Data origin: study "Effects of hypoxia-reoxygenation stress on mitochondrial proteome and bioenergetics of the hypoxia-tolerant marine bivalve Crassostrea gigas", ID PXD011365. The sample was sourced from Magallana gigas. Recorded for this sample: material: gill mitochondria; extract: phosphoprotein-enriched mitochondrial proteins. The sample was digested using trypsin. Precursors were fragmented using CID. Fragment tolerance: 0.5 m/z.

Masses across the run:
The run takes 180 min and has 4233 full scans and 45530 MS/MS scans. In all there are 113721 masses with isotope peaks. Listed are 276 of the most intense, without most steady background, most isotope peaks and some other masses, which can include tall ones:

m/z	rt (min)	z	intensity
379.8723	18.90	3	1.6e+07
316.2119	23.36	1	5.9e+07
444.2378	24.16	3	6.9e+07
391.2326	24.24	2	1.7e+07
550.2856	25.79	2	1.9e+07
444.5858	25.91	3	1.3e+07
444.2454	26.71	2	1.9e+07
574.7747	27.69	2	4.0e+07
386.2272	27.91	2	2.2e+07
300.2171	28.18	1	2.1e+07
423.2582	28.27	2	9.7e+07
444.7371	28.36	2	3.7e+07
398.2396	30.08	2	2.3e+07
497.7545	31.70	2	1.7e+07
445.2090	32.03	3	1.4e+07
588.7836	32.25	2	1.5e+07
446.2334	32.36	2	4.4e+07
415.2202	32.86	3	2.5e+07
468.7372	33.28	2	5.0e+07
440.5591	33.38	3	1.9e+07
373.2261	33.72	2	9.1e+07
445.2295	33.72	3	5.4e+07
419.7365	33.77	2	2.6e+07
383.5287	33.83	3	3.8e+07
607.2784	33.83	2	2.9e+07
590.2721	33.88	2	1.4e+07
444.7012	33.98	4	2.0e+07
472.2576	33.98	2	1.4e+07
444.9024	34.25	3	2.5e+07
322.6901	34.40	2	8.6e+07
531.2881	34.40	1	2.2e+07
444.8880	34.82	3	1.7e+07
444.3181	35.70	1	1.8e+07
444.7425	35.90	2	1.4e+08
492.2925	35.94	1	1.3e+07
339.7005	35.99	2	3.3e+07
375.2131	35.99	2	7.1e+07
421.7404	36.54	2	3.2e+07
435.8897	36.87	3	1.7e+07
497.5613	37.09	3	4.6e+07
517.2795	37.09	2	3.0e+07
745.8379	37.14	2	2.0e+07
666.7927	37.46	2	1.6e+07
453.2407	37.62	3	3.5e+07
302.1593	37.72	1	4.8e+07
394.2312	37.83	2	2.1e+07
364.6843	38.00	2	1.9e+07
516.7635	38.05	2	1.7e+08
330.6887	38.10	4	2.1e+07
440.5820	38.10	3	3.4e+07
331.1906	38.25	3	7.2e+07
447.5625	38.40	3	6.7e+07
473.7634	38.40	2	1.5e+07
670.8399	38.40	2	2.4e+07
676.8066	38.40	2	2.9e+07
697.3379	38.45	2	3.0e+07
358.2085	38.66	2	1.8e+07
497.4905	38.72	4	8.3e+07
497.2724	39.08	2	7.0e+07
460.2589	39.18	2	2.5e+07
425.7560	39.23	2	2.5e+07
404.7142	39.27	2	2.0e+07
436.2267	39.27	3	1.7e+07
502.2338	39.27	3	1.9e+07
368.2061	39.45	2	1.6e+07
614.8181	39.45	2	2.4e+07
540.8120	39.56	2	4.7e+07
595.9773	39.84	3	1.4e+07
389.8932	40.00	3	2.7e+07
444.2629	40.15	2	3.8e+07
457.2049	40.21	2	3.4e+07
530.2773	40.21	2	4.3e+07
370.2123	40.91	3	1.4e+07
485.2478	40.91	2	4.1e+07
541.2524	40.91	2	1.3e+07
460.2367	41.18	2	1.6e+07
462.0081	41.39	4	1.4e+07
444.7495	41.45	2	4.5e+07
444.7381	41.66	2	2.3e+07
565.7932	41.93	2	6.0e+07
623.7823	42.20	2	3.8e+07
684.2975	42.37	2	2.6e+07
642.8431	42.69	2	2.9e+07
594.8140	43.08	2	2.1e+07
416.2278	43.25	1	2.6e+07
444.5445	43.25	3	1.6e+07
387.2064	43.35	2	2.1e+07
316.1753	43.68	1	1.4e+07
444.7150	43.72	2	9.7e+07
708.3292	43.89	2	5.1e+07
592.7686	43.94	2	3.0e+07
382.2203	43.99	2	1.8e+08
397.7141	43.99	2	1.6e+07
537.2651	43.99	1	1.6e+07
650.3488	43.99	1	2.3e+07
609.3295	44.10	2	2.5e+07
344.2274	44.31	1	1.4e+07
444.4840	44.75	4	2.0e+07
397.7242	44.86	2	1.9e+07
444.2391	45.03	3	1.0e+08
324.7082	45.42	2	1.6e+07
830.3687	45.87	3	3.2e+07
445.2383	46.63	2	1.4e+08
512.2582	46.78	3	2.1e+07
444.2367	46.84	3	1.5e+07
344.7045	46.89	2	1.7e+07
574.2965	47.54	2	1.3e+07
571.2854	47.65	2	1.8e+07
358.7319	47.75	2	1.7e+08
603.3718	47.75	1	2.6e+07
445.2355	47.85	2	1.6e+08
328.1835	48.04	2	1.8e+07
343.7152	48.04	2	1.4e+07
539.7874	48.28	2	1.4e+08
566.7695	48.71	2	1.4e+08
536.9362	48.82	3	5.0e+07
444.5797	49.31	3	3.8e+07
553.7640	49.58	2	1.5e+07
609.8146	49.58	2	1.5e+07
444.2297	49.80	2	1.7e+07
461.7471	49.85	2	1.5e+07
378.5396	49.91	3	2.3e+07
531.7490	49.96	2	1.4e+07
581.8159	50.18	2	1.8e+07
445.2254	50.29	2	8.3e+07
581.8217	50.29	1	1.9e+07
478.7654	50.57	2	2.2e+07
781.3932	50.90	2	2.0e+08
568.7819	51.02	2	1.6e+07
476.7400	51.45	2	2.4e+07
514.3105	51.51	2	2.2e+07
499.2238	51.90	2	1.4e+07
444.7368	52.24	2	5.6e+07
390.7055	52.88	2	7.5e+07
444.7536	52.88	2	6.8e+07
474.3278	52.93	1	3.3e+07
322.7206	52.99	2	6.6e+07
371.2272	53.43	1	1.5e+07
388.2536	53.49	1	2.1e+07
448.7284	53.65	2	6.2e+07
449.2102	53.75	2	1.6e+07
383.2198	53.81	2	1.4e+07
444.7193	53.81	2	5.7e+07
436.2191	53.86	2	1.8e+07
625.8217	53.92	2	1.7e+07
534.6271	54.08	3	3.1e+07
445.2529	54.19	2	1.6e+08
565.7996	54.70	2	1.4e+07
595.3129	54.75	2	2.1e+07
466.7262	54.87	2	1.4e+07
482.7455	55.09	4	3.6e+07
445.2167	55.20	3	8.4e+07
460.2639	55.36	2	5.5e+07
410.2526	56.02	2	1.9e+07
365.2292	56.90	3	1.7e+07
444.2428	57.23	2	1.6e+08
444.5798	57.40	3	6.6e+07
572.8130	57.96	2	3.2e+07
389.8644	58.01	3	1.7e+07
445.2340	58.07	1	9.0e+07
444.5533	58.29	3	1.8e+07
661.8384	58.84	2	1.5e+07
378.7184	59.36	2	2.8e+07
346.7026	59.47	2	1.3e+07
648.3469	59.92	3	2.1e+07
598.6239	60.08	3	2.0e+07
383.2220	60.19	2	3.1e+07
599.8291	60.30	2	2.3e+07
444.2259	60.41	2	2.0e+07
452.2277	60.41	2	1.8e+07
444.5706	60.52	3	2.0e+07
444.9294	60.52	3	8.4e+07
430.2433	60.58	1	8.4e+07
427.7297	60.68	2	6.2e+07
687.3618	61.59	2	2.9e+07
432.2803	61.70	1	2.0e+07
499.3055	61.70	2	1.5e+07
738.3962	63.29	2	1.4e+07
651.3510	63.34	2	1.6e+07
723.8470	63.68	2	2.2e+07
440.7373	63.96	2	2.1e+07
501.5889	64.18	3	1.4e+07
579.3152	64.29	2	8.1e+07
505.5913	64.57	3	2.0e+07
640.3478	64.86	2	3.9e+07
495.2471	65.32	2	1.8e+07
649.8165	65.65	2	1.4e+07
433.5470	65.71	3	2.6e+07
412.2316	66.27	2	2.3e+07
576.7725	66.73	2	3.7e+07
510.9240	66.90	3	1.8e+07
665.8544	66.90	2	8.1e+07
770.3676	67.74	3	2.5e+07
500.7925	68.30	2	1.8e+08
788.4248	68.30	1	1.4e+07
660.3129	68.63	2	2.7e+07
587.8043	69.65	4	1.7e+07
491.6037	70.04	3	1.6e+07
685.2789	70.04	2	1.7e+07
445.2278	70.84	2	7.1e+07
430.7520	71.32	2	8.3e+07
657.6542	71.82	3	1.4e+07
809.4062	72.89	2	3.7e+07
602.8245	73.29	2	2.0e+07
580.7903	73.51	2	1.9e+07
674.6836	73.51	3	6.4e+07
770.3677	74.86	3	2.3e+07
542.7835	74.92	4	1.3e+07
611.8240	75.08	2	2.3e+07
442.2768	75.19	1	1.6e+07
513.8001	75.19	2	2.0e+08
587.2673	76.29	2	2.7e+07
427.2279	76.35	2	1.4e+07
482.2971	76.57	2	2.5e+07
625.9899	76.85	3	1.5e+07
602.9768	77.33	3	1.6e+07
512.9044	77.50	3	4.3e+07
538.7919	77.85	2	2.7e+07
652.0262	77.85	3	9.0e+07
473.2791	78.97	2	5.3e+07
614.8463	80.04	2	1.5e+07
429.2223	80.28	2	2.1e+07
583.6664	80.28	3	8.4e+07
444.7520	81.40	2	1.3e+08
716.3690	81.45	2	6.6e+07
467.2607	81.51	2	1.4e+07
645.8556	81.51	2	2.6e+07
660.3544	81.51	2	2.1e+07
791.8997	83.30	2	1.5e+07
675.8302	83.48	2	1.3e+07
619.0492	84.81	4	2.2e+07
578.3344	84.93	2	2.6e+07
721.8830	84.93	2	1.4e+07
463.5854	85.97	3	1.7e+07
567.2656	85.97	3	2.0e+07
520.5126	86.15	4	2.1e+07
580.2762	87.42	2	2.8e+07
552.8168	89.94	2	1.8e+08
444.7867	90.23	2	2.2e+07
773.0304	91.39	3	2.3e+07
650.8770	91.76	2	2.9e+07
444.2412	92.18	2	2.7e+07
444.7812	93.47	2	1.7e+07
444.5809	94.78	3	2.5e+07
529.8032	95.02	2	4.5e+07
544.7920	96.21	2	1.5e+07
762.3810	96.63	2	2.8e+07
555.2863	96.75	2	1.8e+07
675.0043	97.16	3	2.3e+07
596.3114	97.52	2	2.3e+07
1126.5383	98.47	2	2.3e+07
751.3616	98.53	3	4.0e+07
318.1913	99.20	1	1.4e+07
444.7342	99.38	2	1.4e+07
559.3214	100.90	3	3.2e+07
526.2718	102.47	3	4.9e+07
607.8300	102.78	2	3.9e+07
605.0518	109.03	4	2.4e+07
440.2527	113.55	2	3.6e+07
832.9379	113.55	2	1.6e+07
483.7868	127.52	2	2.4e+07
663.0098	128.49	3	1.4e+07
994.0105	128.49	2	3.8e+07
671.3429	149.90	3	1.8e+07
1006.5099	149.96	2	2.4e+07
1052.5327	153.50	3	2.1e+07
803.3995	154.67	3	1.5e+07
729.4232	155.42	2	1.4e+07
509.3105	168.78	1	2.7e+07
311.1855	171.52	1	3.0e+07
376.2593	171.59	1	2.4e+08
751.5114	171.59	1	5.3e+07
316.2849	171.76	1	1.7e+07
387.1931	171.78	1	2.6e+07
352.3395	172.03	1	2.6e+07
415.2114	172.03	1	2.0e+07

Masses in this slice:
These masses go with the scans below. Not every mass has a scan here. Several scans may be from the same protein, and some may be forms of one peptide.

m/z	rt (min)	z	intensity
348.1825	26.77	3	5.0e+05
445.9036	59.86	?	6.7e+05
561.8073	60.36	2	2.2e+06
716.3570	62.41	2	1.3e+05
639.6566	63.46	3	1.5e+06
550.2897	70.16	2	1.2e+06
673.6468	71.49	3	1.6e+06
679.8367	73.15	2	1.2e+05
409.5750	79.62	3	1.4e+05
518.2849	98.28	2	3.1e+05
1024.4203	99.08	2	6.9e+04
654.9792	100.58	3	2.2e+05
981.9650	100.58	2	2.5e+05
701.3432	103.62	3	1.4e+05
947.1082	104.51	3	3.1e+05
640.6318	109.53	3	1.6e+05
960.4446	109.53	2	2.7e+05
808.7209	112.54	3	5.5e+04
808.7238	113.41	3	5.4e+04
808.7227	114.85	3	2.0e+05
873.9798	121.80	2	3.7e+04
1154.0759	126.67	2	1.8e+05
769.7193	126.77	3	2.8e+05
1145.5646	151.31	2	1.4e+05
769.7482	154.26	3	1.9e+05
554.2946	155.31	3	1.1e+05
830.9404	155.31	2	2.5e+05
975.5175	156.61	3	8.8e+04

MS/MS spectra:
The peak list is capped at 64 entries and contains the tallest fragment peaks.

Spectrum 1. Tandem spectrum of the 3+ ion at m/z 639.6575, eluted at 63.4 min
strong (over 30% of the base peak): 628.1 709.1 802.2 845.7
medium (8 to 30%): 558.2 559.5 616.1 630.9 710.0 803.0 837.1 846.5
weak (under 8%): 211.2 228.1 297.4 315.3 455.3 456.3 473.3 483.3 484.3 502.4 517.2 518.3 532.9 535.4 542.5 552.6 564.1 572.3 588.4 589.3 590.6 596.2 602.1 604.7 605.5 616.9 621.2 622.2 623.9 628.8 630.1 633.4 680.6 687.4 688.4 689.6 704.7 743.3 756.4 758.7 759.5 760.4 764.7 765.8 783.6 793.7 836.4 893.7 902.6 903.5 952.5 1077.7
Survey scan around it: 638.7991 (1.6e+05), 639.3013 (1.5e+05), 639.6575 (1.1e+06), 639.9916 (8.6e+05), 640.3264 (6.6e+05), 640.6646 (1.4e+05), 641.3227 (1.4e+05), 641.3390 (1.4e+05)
Ion assignments:
mz,ion
502.4,y8^2+
559.5,y9^2+
616.1,y10^2+
680.6,y11^2+
709.1,y12^2+
802.2,y13^2+
845.7,y14^2+
228.1,b2
315.3,b3
558.2,b5
Assignment: LNSWGEINTQNRDTIR
Posterior probability: 99%
Close rivals: none
Protein: NAD(P)H oxidase (H2O2-forming) (A0A8W8MSM9, Magallana gigas)

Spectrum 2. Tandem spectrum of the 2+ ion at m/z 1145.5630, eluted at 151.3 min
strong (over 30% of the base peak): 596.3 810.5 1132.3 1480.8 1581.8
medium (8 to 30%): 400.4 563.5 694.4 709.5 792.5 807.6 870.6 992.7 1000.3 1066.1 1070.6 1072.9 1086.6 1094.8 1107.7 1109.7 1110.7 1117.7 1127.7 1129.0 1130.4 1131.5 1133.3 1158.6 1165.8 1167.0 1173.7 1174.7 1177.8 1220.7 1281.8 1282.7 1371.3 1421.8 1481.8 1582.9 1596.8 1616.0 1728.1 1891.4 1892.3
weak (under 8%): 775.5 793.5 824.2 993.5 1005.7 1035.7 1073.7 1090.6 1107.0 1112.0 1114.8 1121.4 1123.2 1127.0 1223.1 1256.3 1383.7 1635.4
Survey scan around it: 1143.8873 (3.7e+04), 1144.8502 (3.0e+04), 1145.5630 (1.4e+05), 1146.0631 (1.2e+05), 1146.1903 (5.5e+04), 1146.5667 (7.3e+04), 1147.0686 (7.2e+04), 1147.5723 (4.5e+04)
Ion assignments:
mz,ion
400.4,y4
563.5,y5
694.4,y6
807.6,y7
992.7,y9
1107.7,y10
1220.7,y11
1383.7,y12
1480.8,y13
1581.8,y14
596.3,b5
709.5,b6
810.5,b7
1070.6,b9
1596.8,b14
1728.1,b15
1090.6,y10-NH3
792.5,b7-H2O
1165.8,b10-H2O
1281.8,b11-NH3
993.5,y9 M+1
1282.7,b11-NH3 M+1
1481.8,y13 M+1
1582.9,y14 M+1
Assignment: [-17.0265]-QQLNEITPYLDGQLMYGPAR
Posterior probability: 99%
Close rivals: none
Protein: NAD(P)H oxidase (H2O2-forming) (A0A8W8MSM9, Magallana gigas)

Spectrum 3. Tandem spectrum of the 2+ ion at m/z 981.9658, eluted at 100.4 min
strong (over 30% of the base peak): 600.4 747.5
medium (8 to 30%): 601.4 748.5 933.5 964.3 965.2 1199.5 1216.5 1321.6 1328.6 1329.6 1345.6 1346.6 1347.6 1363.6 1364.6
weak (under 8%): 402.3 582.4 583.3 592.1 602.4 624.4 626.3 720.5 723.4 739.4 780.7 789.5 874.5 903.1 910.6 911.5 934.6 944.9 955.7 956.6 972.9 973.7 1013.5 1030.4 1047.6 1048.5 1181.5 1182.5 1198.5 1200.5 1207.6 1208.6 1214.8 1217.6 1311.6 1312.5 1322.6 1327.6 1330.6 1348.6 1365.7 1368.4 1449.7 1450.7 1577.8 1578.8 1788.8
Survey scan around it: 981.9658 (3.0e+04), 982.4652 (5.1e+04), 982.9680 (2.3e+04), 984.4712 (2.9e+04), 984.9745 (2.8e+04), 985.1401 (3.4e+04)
Ion assignments:
mz,ion
402.3,y3
600.4,y5
747.5,y6
933.5,y7
1047.6,y8
1207.6,y9
1321.6,y10
1449.7,y11
1577.8,y12
789.5,y12^2+
874.5,y14^2+
903.1,y15^2+
1030.4,b10
1216.5,b11
1363.6,b12
1788.8,b16
582.4,y5-H2O
624.4,b7-H2O
739.4,b8-NH3
1013.5,b10-NH3
1198.5,b11-H2O
1199.5,b11-NH3
1345.6,b12-H2O
1346.6,b12-NH3
601.4,y5 M+1
748.5,y6 M+1
934.6,y7 M+1
1048.5,y8 M+1
1200.5,b11-NH3 M+1
1208.6,y9 M+1
1217.6,b11 M+1
1322.6,y10 M+1
1347.6,b12-NH3 M+1
1364.6,b12 M+1
1450.7,y11 M+1
1578.8,y12 M+1
Assignment: GTGGLQQNC[+57.0215]NWFPTNLR
Posterior probability: 99%
Close rivals: none
Protein: NAD(P)H oxidase (H2O2-forming) (A0A8W8MSM9, Magallana gigas)

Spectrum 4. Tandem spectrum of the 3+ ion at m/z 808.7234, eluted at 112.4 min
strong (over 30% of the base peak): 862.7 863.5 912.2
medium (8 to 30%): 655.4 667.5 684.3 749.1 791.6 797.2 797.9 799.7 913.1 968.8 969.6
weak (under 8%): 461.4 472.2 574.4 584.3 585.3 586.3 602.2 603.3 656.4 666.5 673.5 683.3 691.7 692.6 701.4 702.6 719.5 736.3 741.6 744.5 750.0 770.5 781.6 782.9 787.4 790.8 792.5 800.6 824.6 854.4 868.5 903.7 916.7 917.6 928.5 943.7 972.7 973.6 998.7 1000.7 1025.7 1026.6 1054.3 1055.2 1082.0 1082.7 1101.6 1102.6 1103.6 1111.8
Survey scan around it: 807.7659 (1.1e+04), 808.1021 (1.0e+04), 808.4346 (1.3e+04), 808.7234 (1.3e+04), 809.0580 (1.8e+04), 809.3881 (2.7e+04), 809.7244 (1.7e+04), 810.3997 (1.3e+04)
Ion assignments:
mz,ion
655.4,y5
969.6,y8
1082.7,y9
749.1,y13^2+
862.7,y15^2+
912.2,y16^2+
968.8,y17^2+
1054.3,y19^2+
1111.8,y20^2+
602.2,b6
701.4,b7
928.5,b9
472.2,b5-NH3
584.3,b6-H2O
585.3,b6-NH3
684.3,b7-NH3 or y18^3+
586.3,b6-NH3 M+1
603.3,b6 M+1
656.4,y5 M+1
Assignment: DSN[+0.9840]GNLVNINNADIQADPFVHR
Posterior probability: 90%
Close rivals: DSNGN[+0.9840]LVNINNADIQADPFVHR (5%)
The site of the modification is ambiguous.
Protein: NAD(P)H oxidase (H2O2-forming) (A0A8W8MSM9, Magallana gigas)

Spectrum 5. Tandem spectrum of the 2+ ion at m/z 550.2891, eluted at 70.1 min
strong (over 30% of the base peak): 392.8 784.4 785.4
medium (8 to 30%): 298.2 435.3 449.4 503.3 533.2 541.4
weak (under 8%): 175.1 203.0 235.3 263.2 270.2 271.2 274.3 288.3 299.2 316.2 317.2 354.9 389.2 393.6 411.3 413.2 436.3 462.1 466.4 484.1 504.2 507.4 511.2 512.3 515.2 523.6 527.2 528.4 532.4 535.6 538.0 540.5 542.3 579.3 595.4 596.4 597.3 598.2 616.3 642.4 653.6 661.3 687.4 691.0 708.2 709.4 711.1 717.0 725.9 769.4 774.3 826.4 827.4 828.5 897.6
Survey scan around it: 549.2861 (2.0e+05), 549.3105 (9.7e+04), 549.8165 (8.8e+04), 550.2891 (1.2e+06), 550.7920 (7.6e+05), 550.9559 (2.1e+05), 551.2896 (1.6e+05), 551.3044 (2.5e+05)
Ion assignments:
mz,ion
274.3,y2
389.2,y3
503.3,y4
616.3,y5
687.4,y6
784.4,y7
392.8,y7^2+
449.4,y8^2+
316.2,b3
597.3,b6
826.4,b8
298.2,b3-H2O
579.3,b6-H2O
288.3,a3
541.4,prec-H2O^2+
504.2,y4 M+1
598.2,b6 M+1
785.4,y7 M+1
Assignment: DSLPAINDVR
Posterior probability: 99%
Close rivals: none
Protein: NAD(P)H oxidase (H2O2-forming) (A0A8W8MSM9, Magallana gigas)

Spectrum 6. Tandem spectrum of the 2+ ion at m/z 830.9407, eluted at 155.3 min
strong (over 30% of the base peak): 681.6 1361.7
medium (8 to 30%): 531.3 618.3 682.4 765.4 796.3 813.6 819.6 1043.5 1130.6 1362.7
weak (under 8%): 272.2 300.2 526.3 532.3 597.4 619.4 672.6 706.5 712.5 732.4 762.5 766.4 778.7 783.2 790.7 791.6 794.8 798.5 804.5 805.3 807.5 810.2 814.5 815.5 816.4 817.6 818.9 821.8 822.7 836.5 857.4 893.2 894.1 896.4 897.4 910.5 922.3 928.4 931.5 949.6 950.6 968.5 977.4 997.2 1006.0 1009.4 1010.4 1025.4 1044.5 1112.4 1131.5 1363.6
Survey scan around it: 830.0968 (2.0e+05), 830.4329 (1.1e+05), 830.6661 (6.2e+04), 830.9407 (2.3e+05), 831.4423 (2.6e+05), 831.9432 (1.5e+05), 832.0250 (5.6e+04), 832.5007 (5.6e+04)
Ion assignments:
mz,ion
531.3,y4
618.3,y5
765.4,y6
836.5,y7
949.6,y8
1361.7,y12
681.6,y12^2+
300.2,b2
712.5,b6
896.4,b8
1043.5,b9
1130.6,b10
931.5,y8-H2O
807.5,b7-H2O
272.2,a2
532.3,y4 M+1
619.4,y5 M+1
766.4,y6 M+1
897.4,b8 M+1
1131.5,b10 M+1
1362.7,y12 M+1
Assignment: WIPSDLLAFSPTWK
Posterior probability: 99%
Close rivals: none
Protein: Cytochrome c oxidase assembly protein COX15-like protein (A0A8W8IMK4, Magallana gigas)

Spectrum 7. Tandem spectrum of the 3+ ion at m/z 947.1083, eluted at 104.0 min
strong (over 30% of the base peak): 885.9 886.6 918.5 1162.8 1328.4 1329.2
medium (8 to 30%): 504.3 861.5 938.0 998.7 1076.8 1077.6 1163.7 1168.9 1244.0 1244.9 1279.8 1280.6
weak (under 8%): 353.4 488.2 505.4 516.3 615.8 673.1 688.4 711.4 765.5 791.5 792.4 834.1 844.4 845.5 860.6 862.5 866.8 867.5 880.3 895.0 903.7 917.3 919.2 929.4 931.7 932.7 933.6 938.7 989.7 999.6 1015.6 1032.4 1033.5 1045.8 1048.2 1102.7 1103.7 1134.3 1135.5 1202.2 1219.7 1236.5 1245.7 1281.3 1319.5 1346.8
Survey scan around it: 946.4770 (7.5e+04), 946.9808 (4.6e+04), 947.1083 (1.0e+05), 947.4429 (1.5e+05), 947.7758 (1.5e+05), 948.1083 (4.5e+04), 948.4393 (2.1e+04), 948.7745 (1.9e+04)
Ion assignments:
mz,ion
504.3,y4
765.5,y13^2+
998.7,y17^2+
1048.2,y18^2+
1076.8,y19^2+
1134.3,y20^2+
1162.8,y21^2+
1244.0,y22^2+
1279.8,y23^2+
1328.4,y24^2+
885.9,y24^3+
918.5,y25^3+
353.4,b4
516.3,b5
688.4,b7
844.4,b9
1168.9,b22^2+
505.4,y4 M+1
Assignment: SPPAYGDGVYTMAGQNRPNPFDISER
Posterior probability: 99%
Close rivals: none
Protein: NAD(P)H oxidase (H2O2-forming) (A0A8W8MSM9, Magallana gigas)

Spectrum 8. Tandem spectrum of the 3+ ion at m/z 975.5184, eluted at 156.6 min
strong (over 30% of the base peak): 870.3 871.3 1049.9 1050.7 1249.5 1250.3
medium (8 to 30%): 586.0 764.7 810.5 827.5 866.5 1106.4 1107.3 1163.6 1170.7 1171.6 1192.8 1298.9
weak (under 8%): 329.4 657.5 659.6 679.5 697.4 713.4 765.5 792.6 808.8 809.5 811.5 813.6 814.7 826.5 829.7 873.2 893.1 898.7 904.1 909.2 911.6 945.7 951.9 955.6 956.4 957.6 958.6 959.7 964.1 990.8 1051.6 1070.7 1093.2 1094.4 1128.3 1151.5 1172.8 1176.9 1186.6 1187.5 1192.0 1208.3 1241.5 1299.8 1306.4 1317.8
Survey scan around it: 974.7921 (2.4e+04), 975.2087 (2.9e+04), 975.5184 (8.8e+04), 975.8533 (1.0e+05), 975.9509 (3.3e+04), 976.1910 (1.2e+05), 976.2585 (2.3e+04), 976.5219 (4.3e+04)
Ion assignments:
mz,ion
657.5,y5
813.6,y7
1170.7,y10
586.0,y10^2+
1317.8,y11
764.7,y13^2+
870.3,y15^2+
1049.9,y18^2+
1106.4,y19^2+
1163.6,y20^2+
1249.5,y22^2+
1298.9,y23^2+
866.5,y23^3+
827.5,b8
1186.6,b11
809.5,b8-H2O
810.5,b8-NH3
811.5,b8-NH3 M+1
1171.6,y10 M+1
1187.5,b11 M+1
Assignment: TNLVNGN[+0.9840]IYPVPNPLFPFLGVHFTPR
Posterior probability: 50%
Close rivals: TNLVN[+0.9840]GNIYPVPNPLFPFLGVHFTPR (35%); TNLVNGNIYPVPN[+0.9840]PLFPFLGVHFTPR (5%)
The site of the modification is ambiguous.
Protein: FAD dependent oxidoreductase domain-containing protein (A0A8W8IA05, Magallana gigas)

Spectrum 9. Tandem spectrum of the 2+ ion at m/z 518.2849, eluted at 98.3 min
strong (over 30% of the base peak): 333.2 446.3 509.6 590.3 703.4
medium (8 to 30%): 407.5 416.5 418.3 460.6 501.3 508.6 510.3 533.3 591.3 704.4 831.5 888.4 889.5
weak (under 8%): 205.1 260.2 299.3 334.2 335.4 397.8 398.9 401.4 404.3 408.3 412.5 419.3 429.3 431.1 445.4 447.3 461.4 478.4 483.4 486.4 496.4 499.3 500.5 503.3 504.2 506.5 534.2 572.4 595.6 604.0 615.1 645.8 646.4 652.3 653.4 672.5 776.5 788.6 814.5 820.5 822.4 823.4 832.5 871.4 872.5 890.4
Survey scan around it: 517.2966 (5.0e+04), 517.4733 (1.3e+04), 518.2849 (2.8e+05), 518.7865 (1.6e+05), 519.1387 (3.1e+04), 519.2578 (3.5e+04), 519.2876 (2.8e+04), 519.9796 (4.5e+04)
Ion assignments:
mz,ion
260.2,y2
533.3,y4
590.3,y5
703.4,y6
831.5,y7
416.5,y7^2+
888.4,y8
205.1,b2
333.2,b3
503.3,b5
776.5,b7
889.5,b8
814.5,y7-NH3
407.5,y7-H2O^2+
872.5,b8-NH3
418.3,a4
446.3,y3 or b4
509.6,prec-H2O^2+
504.2,b5 M+1
534.2,y4 M+1
591.3,y5 M+1
704.4,y6 M+1
832.5,y7 M+1
890.4,b8 M+1
Assignment: FGQLGSWLK
Posterior probability: 99%
Close rivals: none
Protein: alpha-L-fucosidase (A0A8W8MD47, Magallana gigas)

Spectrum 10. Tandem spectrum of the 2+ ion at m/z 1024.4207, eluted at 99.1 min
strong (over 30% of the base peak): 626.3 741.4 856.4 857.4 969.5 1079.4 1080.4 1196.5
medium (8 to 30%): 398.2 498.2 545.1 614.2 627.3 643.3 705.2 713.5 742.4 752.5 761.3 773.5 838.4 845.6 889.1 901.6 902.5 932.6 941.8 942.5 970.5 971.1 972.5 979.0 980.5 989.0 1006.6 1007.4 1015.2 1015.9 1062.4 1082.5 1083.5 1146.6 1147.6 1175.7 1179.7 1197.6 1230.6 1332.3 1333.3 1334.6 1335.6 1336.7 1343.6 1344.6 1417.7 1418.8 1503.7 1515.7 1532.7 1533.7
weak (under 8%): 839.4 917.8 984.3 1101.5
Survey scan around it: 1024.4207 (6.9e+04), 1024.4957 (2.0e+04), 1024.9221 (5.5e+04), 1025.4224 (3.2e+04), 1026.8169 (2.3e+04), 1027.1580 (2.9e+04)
Ion assignments: -
Assignment: unidentified

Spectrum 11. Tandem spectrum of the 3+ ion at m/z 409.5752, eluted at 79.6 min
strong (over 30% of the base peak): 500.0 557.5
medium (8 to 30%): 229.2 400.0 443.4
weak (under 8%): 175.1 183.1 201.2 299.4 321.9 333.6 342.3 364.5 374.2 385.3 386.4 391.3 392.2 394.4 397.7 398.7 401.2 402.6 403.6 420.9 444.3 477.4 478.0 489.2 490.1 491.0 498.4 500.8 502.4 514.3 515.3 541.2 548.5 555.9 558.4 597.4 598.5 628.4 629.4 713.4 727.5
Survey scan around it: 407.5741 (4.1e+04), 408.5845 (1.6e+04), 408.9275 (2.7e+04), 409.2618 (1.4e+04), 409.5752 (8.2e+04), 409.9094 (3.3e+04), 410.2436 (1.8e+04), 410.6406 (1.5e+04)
Ion assignments:
mz,ion
400.0,y7^2+
443.4,y8^2+
500.0,y9^2+
557.5,y10^2+
229.2,b2
Assignment: LDISGVKLPER
Posterior probability: 99%
Close rivals: none
Protein: Large ribosomal subunit protein eL6 (A0A8W8KGA0, Magallana gigas)

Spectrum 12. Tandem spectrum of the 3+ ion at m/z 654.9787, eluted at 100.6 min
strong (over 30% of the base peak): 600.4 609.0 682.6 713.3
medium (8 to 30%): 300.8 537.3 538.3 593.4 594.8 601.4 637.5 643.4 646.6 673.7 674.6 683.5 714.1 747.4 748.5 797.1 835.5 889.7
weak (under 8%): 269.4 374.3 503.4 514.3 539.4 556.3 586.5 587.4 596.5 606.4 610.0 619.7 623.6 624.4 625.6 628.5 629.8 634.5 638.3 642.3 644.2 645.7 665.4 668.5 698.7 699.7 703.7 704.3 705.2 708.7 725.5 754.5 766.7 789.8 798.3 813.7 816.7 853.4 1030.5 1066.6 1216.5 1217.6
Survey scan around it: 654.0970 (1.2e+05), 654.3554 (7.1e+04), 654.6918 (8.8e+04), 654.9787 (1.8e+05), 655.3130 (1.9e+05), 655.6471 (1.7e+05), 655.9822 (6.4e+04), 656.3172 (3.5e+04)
Same neutral mass as scan 3, in a different charge state and at about the same time. The peaks in common include that scan's b11, y5 and y6.
Ion assignments:
mz,ion
503.4,y4
600.4,y5
300.8,y5^2+
747.4,y6
725.5,y11^2+
514.3,b6
642.3,b7
1216.5,b11
609.0,b11^2+
682.6,b12^2+
601.4,y5 M+1
748.5,y6 M+1
1217.6,b11 M+1
Assignment: GTGGLQQNC[+57.0215]NWFPTNLR
Posterior probability: 90%
Close rivals: none
Protein: NAD(P)H oxidase (H2O2-forming) (A0A8W8MSM9, Magallana gigas)

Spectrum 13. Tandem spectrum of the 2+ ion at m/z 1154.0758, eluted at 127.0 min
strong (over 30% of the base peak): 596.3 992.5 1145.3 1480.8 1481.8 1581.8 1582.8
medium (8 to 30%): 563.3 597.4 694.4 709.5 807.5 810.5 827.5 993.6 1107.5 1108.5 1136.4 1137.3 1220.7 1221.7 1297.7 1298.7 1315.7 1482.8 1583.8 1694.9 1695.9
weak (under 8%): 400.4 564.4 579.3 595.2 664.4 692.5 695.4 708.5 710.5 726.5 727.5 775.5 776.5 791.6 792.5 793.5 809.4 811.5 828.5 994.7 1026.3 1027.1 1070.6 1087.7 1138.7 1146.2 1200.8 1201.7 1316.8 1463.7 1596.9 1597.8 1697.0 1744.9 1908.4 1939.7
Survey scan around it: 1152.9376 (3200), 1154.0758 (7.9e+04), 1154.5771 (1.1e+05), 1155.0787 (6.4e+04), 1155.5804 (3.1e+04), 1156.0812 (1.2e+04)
Compared with scan 2, this peptide measures about 17.03 Da heavier. The peaks in common include scan 2's y5, y6, y7, y9, y10, y11, y13 and y14. Shifted by that mass: that scan's b6 to 726.5, b7 to 827.5, b9 to 1087.7, b15 to 1744.9.
Ion assignments:
mz,ion
400.4,y4
563.3,y5
694.4,y6
807.5,y7
992.5,y9
1107.5,y10
1220.7,y11
692.5,y12^2+
1480.8,y13
1581.8,y14
791.6,y14^2+
1694.9,y15
1026.3,y18^2+
726.5,b6
827.5,b7
1087.7,b9
1200.8,b10
1315.7,b11
1744.9,b15
1463.7,y13-NH3
595.2,b5-H2O
596.3,b5-NH3
708.5,b6-H2O
709.5,b6-NH3
809.4,b7-H2O
810.5,b7-NH3
1070.6,b9-NH3
1297.7,b11-H2O
1596.9,b14-NH3
1145.3,prec-H2O^2+
564.4,y5 M+1
597.4,b5-NH3 M+1
695.4,y6 M+1
710.5,b6-NH3 M+1
727.5,b6 M+1
811.5,b7-NH3 M+1
828.5,b7 M+1
993.6,y9 M+1
1108.5,y10 M+1
1201.7,b10 M+1
1221.7,y11 M+1
1298.7,b11-H2O M+1
1316.8,b11 M+1
1481.8,y13 M+1
1582.8,y14 M+1
1597.8,b14-NH3 M+1
1695.9,y15 M+1
Assignment: QQLNEITPYLDGQLMYGPAR
Posterior probability: 99%
Close rivals: none
Protein: NAD(P)H oxidase (H2O2-forming) (A0A8W8MSM9, Magallana gigas)

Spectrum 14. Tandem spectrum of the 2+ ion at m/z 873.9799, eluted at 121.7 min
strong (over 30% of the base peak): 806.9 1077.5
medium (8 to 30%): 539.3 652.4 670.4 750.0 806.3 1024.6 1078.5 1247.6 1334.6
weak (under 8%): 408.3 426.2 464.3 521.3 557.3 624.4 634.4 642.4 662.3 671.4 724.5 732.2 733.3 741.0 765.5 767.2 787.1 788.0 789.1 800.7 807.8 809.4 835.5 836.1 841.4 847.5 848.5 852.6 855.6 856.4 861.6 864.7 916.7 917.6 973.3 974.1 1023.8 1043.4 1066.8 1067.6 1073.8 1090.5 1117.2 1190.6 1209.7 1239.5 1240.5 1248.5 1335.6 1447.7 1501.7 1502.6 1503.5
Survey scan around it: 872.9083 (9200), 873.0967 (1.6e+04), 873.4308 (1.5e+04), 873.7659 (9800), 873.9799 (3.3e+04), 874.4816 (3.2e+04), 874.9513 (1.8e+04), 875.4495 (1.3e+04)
Ion assignments:
mz,ion
1077.5,y9
1190.6,y10
1247.6,y11
1334.6,y12
1447.7,y13
724.5,y13^2+
557.3,b6
670.4,b7
539.3,b6-H2O
652.4,b7-H2O
848.5,b9-H2O
642.4,a7
1209.7,a12
671.4,b7 M+1
1078.5,y9 M+1
1248.5,y11 M+1
1335.6,y12 M+1
Assignment: ISVLSGIPVEEIEYAK
Posterior probability: 90%
Close rivals: none
Protein: Ubiquitin carboxyl-terminal hydrolase 47 (A0A8W8JDS6, Magallana gigas)

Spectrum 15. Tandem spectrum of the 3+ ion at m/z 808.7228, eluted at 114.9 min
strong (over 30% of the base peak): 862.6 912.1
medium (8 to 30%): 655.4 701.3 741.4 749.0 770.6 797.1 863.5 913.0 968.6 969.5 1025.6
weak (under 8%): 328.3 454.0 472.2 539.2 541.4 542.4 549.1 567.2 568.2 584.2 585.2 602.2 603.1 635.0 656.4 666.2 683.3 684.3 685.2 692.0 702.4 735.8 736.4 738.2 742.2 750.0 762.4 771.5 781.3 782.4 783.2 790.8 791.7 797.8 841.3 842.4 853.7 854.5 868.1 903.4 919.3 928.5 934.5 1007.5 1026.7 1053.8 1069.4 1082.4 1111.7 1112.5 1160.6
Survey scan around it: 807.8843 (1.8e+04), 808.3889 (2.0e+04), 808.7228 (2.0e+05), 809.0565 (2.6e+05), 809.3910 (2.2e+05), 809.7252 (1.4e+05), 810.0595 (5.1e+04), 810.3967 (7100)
Same precursor as scan 4, but 2 min later. Shared peaks include scan 4's b9, y5, y8, y13^2+, y15^2+, y16^2+, y17^2+ and y20^2+.
Ion assignments:
mz,ion
655.4,y5
328.3,y5^2+
969.5,y8
635.0,y11^2+
692.0,y12^2+
749.0,y13^2+
862.6,y15^2+
912.1,y16^2+
968.6,y17^2+
1025.6,y18^2+
1111.7,y20^2+
741.4,y20^3+
770.6,y21^3+
602.2,b6
701.3,b7
928.5,b9
472.2,b5-NH3
585.2,b6-NH3
603.1,b6 M+1
656.4,y5 M+1
702.4,b7 M+1
Assignment: DSN[+0.9840]GNLVNINNADIQADPFVHR
Posterior probability: 95%
Close rivals: none
Protein: NAD(P)H oxidase (H2O2-forming) (A0A8W8MSM9, Magallana gigas)

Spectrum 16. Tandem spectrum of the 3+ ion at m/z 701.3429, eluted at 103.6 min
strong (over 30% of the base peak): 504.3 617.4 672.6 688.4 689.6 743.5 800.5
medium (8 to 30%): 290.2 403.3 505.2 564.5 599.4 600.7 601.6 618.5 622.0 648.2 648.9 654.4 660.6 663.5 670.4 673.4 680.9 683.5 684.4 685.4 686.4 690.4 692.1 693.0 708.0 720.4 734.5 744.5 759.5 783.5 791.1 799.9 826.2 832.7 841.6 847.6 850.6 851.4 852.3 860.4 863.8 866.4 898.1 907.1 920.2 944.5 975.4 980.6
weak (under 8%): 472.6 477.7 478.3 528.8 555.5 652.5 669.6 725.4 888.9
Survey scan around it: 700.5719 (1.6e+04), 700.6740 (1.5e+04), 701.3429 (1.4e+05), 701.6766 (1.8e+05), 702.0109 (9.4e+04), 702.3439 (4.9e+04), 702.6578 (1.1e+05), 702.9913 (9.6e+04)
Ion assignments:
mz,ion
290.2,y2
403.3,y3
504.3,y4
617.4,y5
688.4,y6
759.5,y7
860.4,y8
660.6,y13^2+
866.4,y16^2+
980.6,y18^2+
783.5,b7
478.3,b9^2+
528.8,b10^2+
564.5,b11^2+
622.0,b12^2+
672.6,b13^2+
708.0,b14^2+
743.5,b15^2+
799.9,b16^2+
850.6,b17^2+
907.1,b18^2+
599.4,y5-H2O
670.4,y6-H2O
555.5,b11-H2O^2+
663.5,b13-H2O^2+
734.5,b15-H2O^2+
791.1,b16-H2O^2+
841.6,b17-H2O^2+
898.1,b18-H2O^2+
505.2,y4 M+1
618.5,y5 M+1
Assignment: AADLFHQN[+0.9840]GTADTAALTLDR
Posterior probability: 90%
Close rivals: none
Protein: Gamma-soluble NSF attachment protein (A0A8W8JUG2, Magallana gigas)

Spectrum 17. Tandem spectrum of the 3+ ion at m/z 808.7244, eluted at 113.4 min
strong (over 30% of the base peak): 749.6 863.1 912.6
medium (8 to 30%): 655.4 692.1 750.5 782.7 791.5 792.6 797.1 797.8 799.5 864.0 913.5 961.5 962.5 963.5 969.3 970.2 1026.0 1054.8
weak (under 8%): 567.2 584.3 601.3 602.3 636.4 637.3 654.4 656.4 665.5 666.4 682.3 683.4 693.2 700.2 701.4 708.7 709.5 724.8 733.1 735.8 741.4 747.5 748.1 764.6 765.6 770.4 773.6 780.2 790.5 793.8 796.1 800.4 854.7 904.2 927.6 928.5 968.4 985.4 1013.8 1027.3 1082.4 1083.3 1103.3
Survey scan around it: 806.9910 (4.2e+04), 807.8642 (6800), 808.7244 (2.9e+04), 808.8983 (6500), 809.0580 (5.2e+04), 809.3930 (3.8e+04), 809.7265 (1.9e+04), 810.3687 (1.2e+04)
Ion assignments:
mz,ion
655.4,y5
770.4,y6
692.1,y12^2+
749.6,y13^2+
863.1,y15^2+
912.6,y16^2+
1026.0,y18^2+
1054.8,y19^2+
601.3,b6
797.1,y14-H2O^2+
969.3,y17^2+ or y8
656.4,y5 M+1
Assignment: DSNGNLVNIN[+0.9840]NADIQADPFVHR
Posterior probability: 35%
Close rivals: DSNGNLVNINN[+0.9840]ADIQADPFVHR (30%); DSNGNLVNINNADIQ[+0.9840]ADPFVHR (15%); DSNGNLVN[+0.9840]INNADIQADPFVHR (10%); another sequence or form (10%)
The site of the modification is ambiguous.
Protein: NAD(P)H oxidase (H2O2-forming) (A0A8W8MSM9, Magallana gigas)

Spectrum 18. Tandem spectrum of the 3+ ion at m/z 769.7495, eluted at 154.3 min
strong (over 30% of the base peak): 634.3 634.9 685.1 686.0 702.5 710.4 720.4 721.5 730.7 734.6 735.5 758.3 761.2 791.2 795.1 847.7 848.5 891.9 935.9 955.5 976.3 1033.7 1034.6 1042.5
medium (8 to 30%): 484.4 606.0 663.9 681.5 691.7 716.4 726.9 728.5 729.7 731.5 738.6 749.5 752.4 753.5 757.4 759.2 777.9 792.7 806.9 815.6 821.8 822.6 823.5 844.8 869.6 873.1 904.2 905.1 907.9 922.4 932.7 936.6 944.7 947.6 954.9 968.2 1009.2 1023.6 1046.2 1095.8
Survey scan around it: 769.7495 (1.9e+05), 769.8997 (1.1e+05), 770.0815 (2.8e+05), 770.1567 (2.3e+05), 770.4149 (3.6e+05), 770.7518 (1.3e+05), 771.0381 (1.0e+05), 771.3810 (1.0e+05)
Ion assignments:
mz,ion
716.4,y6
606.0,y10^2+
634.3,y11^2+
685.1,y12^2+
734.6,y13^2+
791.2,y14^2+
847.7,y15^2+
904.2,y16^2+
932.7,y17^2+
976.3,y18^2+
1033.7,y19^2+
823.5,b8-NH3
Assignment: QLDSGLLLVTGPFHLNGC[+57.0215]PLR
Posterior probability: 99%
Close rivals: none
Protein: Large ribosomal subunit protein eL6 (A0A8W8KGA0, Magallana gigas)

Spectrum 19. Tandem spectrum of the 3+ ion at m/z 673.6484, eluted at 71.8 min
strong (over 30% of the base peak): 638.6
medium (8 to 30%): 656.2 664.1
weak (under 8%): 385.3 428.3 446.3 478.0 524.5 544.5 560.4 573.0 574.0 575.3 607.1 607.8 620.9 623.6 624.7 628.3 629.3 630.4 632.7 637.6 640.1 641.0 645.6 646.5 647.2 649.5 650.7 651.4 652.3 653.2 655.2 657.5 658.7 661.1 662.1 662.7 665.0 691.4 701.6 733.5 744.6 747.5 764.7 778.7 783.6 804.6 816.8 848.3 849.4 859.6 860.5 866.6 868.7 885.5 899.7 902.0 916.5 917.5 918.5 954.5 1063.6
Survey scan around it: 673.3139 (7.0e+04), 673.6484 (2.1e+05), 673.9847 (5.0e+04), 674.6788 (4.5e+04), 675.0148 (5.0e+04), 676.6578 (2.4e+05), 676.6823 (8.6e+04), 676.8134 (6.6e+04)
Ion assignments: -
Assignment: none found

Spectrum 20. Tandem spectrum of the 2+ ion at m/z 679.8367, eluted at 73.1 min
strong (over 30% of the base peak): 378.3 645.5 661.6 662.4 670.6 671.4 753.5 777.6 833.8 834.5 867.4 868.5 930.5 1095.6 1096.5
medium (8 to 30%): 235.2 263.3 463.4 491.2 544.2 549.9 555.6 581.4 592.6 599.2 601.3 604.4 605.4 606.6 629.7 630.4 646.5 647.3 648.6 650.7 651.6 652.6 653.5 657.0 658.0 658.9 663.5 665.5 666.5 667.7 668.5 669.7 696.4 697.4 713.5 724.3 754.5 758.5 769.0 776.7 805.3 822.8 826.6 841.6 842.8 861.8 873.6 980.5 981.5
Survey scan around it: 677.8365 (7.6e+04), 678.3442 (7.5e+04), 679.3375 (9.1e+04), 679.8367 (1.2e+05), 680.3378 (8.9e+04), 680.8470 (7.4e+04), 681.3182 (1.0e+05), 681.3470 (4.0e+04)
Ion assignments:
mz,ion
581.4,y5
696.4,y6
753.5,y7
867.4,y8
1095.6,y10
263.3,b2
378.3,b3
605.4,b5
834.5,b8
235.2,a2
463.4,a4
491.2,b4 or y9^2+
980.5,y9 or b9-NH3
670.6,prec-H2O^2+
606.6,b5 M+1
754.5,y7 M+1
868.5,y8 M+1
1096.5,y10 M+1
Assignment: VYDINGDGYITK selected as M+1
Posterior probability: 99%
Close rivals: none
Protein: Sulfhydryl light chain (CGI_10025417, K1PT39, Magallana gigas)

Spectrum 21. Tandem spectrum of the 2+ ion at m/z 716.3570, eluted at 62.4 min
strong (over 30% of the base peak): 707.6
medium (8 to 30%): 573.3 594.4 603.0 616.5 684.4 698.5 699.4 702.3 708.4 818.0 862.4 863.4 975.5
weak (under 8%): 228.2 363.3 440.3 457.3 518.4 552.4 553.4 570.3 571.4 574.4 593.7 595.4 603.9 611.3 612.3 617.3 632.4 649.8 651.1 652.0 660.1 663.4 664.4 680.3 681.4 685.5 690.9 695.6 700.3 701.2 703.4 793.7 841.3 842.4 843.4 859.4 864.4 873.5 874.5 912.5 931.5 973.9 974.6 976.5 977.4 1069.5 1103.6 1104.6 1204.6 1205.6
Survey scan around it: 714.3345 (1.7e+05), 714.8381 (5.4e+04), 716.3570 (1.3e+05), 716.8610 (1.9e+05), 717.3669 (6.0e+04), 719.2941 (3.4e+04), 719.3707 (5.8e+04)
Ion assignments:
mz,ion
363.3,y3
573.3,y5
702.3,y6
862.4,y7
975.5,y8
1103.6,y9
1204.6,y10
603.0,y10^2+
228.2,b2
457.3,b4
570.3,b5
859.4,b7
1069.5,b9
684.4,y6-H2O
440.3,b4-NH3
841.3,b7-H2O
842.4,b7-NH3
707.6,prec-H2O^2+
571.4,b5 M+1
574.4,y5 M+1
685.5,y6-H2O M+1
703.4,y6 M+1
843.4,b7-NH3 M+1
863.4,y7 M+1
976.5,y8 M+1
1104.6,y9 M+1
1205.6,y10 M+1
Assignment: LNTQLC[+57.0215]EPLSEK
Posterior probability: 90%
Close rivals: none
Protein: ADAM 17-like protease (A0A8W8II87, Magallana gigas)

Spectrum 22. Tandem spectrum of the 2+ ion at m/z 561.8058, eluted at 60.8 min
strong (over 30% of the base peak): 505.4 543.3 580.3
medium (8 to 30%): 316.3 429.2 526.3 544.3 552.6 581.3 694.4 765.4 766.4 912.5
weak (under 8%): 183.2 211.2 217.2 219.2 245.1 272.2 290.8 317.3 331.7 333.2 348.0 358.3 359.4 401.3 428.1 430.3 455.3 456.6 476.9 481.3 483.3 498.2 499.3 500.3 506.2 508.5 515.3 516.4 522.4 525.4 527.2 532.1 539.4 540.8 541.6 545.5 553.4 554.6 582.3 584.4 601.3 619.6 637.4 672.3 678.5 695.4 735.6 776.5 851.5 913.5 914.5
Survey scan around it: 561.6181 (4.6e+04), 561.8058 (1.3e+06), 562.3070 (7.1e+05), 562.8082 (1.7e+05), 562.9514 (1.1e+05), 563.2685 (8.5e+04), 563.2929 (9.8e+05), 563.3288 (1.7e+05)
Ion assignments:
mz,ion
272.2,y2
483.3,y4
580.3,y5
290.8,y5^2+
694.4,y6
765.4,y7
912.5,y8
505.4,y9^2+
211.2,b2
358.3,b3
429.2,b4
543.3,b5
851.5,b8
526.3,b5-NH3
401.3,a4
515.3,a5
552.6,prec-H2O^2+
527.2,b5-NH3 M+1
544.3,b5 M+1
581.3,y5 M+1
695.4,y6 M+1
766.4,y7 M+1
913.5,y8 M+1
Assignment: LPFANPPNPR
Posterior probability: 99%
Close rivals: none
Protein: NAD(P)H oxidase (H2O2-forming) (A0A8W8MSM9, Magallana gigas)

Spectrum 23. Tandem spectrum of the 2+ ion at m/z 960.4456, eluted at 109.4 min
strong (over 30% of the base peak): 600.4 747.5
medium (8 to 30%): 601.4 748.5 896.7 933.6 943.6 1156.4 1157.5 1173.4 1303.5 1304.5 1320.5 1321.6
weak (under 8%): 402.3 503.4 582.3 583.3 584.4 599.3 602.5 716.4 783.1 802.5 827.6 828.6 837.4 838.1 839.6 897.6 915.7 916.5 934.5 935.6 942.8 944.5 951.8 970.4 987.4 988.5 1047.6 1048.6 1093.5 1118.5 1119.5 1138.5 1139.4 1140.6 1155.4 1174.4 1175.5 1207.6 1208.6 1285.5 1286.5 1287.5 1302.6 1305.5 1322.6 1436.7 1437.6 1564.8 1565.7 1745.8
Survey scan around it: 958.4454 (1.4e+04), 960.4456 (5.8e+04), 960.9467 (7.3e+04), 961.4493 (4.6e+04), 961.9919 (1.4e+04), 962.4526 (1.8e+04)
Ion assignments:
mz,ion
402.3,y3
503.4,y4
600.4,y5
747.5,y6
933.6,y7
1047.6,y8
1207.6,y9
1321.6,y10
1436.7,y11
1564.8,y12
783.1,y12^2+
839.6,y13^2+
896.7,y15^2+
599.3,b7
987.4,b10
1173.4,b11
1320.5,b12
1745.8,b16
916.5,y7-NH3
970.4,b10-NH3
1155.4,b11-H2O
1156.4,b11-NH3
1302.6,b12-H2O
1303.5,b12-NH3
601.4,y5 M+1
748.5,y6 M+1
988.5,b10 M+1
1048.6,y8 M+1
1157.5,b11-NH3 M+1
1174.4,b11 M+1
1208.6,y9 M+1
1304.5,b12-NH3 M+1
1322.6,y10 M+1
1437.6,y11 M+1
1565.7,y12 M+1
Assignment: GAGGLQDNC[+57.0215]NWFPTNLR
Posterior probability: 99%
Close rivals: none
Protein: a variant or close relative of NAD(P)H oxidase (H2O2-forming) (A0A8W8MSM9, Magallana gigas)

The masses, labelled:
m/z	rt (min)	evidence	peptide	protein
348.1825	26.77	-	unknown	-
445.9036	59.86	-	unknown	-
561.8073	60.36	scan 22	LPFANPPNPR	NAD(P)H oxidase (H2O2-forming) (A0A8W8MSM9)
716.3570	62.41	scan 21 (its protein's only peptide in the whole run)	LNTQLC[+57.0215]EPLSEK	ADAM 17-like protease (A0A8W8II87) (rests on one peptide)
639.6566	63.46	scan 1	LNSWGEINTQNRDTIR	NAD(P)H oxidase (H2O2-forming) (A0A8W8MSM9)
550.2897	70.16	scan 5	DSLPAINDVR	NAD(P)H oxidase (H2O2-forming) (A0A8W8MSM9)
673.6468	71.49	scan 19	unknown	-
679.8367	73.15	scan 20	VYDINGDGYITK selected as M+1	Sulfhydryl light chain (K1PT39)
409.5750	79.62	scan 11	LDISGVKLPER	Large ribosomal subunit protein eL6 (A0A8W8KGA0)
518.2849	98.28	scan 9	FGQLGSWLK	alpha-L-fucosidase (A0A8W8MD47)
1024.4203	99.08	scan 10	unknown	-
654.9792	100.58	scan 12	GTGGLQQNC[+57.0215]NWFPTNLR	NAD(P)H oxidase (H2O2-forming) (A0A8W8MSM9)
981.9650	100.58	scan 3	GTGGLQQNC[+57.0215]NWFPTNLR	NAD(P)H oxidase (H2O2-forming) (A0A8W8MSM9)
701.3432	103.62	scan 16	AADLFHQN[+0.9840]GTADTAALTLDR	Gamma-soluble NSF attachment protein (A0A8W8JUG2)
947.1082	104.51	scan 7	SPPAYGDGVYTMAGQNRPNPFDISER	NAD(P)H oxidase (H2O2-forming) (A0A8W8MSM9)
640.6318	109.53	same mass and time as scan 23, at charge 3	GAGGLQDNC[+57.0215]NWFPTNLR	a variant or close relative of NAD(P)H oxidase (H2O2-forming) (A0A8W8MSM9)
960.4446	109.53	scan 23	GAGGLQDNC[+57.0215]NWFPTNLR	a variant or close relative of NAD(P)H oxidase (H2O2-forming) (A0A8W8MSM9)
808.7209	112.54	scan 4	DSN[+0.9840]GNLVNINNADIQADPFVHR (site uncertain)	NAD(P)H oxidase (H2O2-forming) (A0A8W8MSM9)
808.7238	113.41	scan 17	DSNGNLVNIN[+0.9840]NADIQADPFVHR (site uncertain)	NAD(P)H oxidase (H2O2-forming) (A0A8W8MSM9)
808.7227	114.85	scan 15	DSN[+0.9840]GNLVNINNADIQADPFVHR	NAD(P)H oxidase (H2O2-forming) (A0A8W8MSM9)
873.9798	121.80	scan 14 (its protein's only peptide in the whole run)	ISVLSGIPVEEIEYAK	Ubiquitin carboxyl-terminal hydrolase 47 (A0A8W8JDS6) (rests on one peptide)
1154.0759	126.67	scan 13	QQLNEITPYLDGQLMYGPAR	NAD(P)H oxidase (H2O2-forming) (A0A8W8MSM9)
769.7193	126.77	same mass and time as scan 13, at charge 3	QQLNEITPYLDGQLMYGPAR	NAD(P)H oxidase (H2O2-forming) (A0A8W8MSM9)
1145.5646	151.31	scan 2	[-17.0265]-QQLNEITPYLDGQLMYGPAR	NAD(P)H oxidase (H2O2-forming) (A0A8W8MSM9)
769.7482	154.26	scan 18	QLDSGLLLVTGPFHLNGC[+57.0215]PLR	Large ribosomal subunit protein eL6 (A0A8W8KGA0)
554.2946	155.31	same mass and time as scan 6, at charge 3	WIPSDLLAFSPTWK	Cytochrome c oxidase assembly protein COX15-like protein (A0A8W8IMK4)
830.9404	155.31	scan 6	WIPSDLLAFSPTWK	Cytochrome c oxidase assembly protein COX15-like protein (A0A8W8IMK4)
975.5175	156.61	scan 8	TNLVNGN[+0.9840]IYPVPNPLFPFLGVHFTPR (site uncertain)	FAD dependent oxidoreductase domain-containing protein (A0A8W8IA05)

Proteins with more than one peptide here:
- Scans 1, 2, 3, 4, 5, 7, 12, 13, 15, 17, 22 and 23: 8 peptides of NAD(P)H oxidase (H2O2-forming) (A0A8W8MSM9, Magallana gigas) or of its close relatives.
- Scans 11 and 18: 2 peptides of Large ribosomal subunit protein eL6 (A0A8W8KGA0, Magallana gigas). These scans cover residues 104-124 and 138-148 of its 230 residues.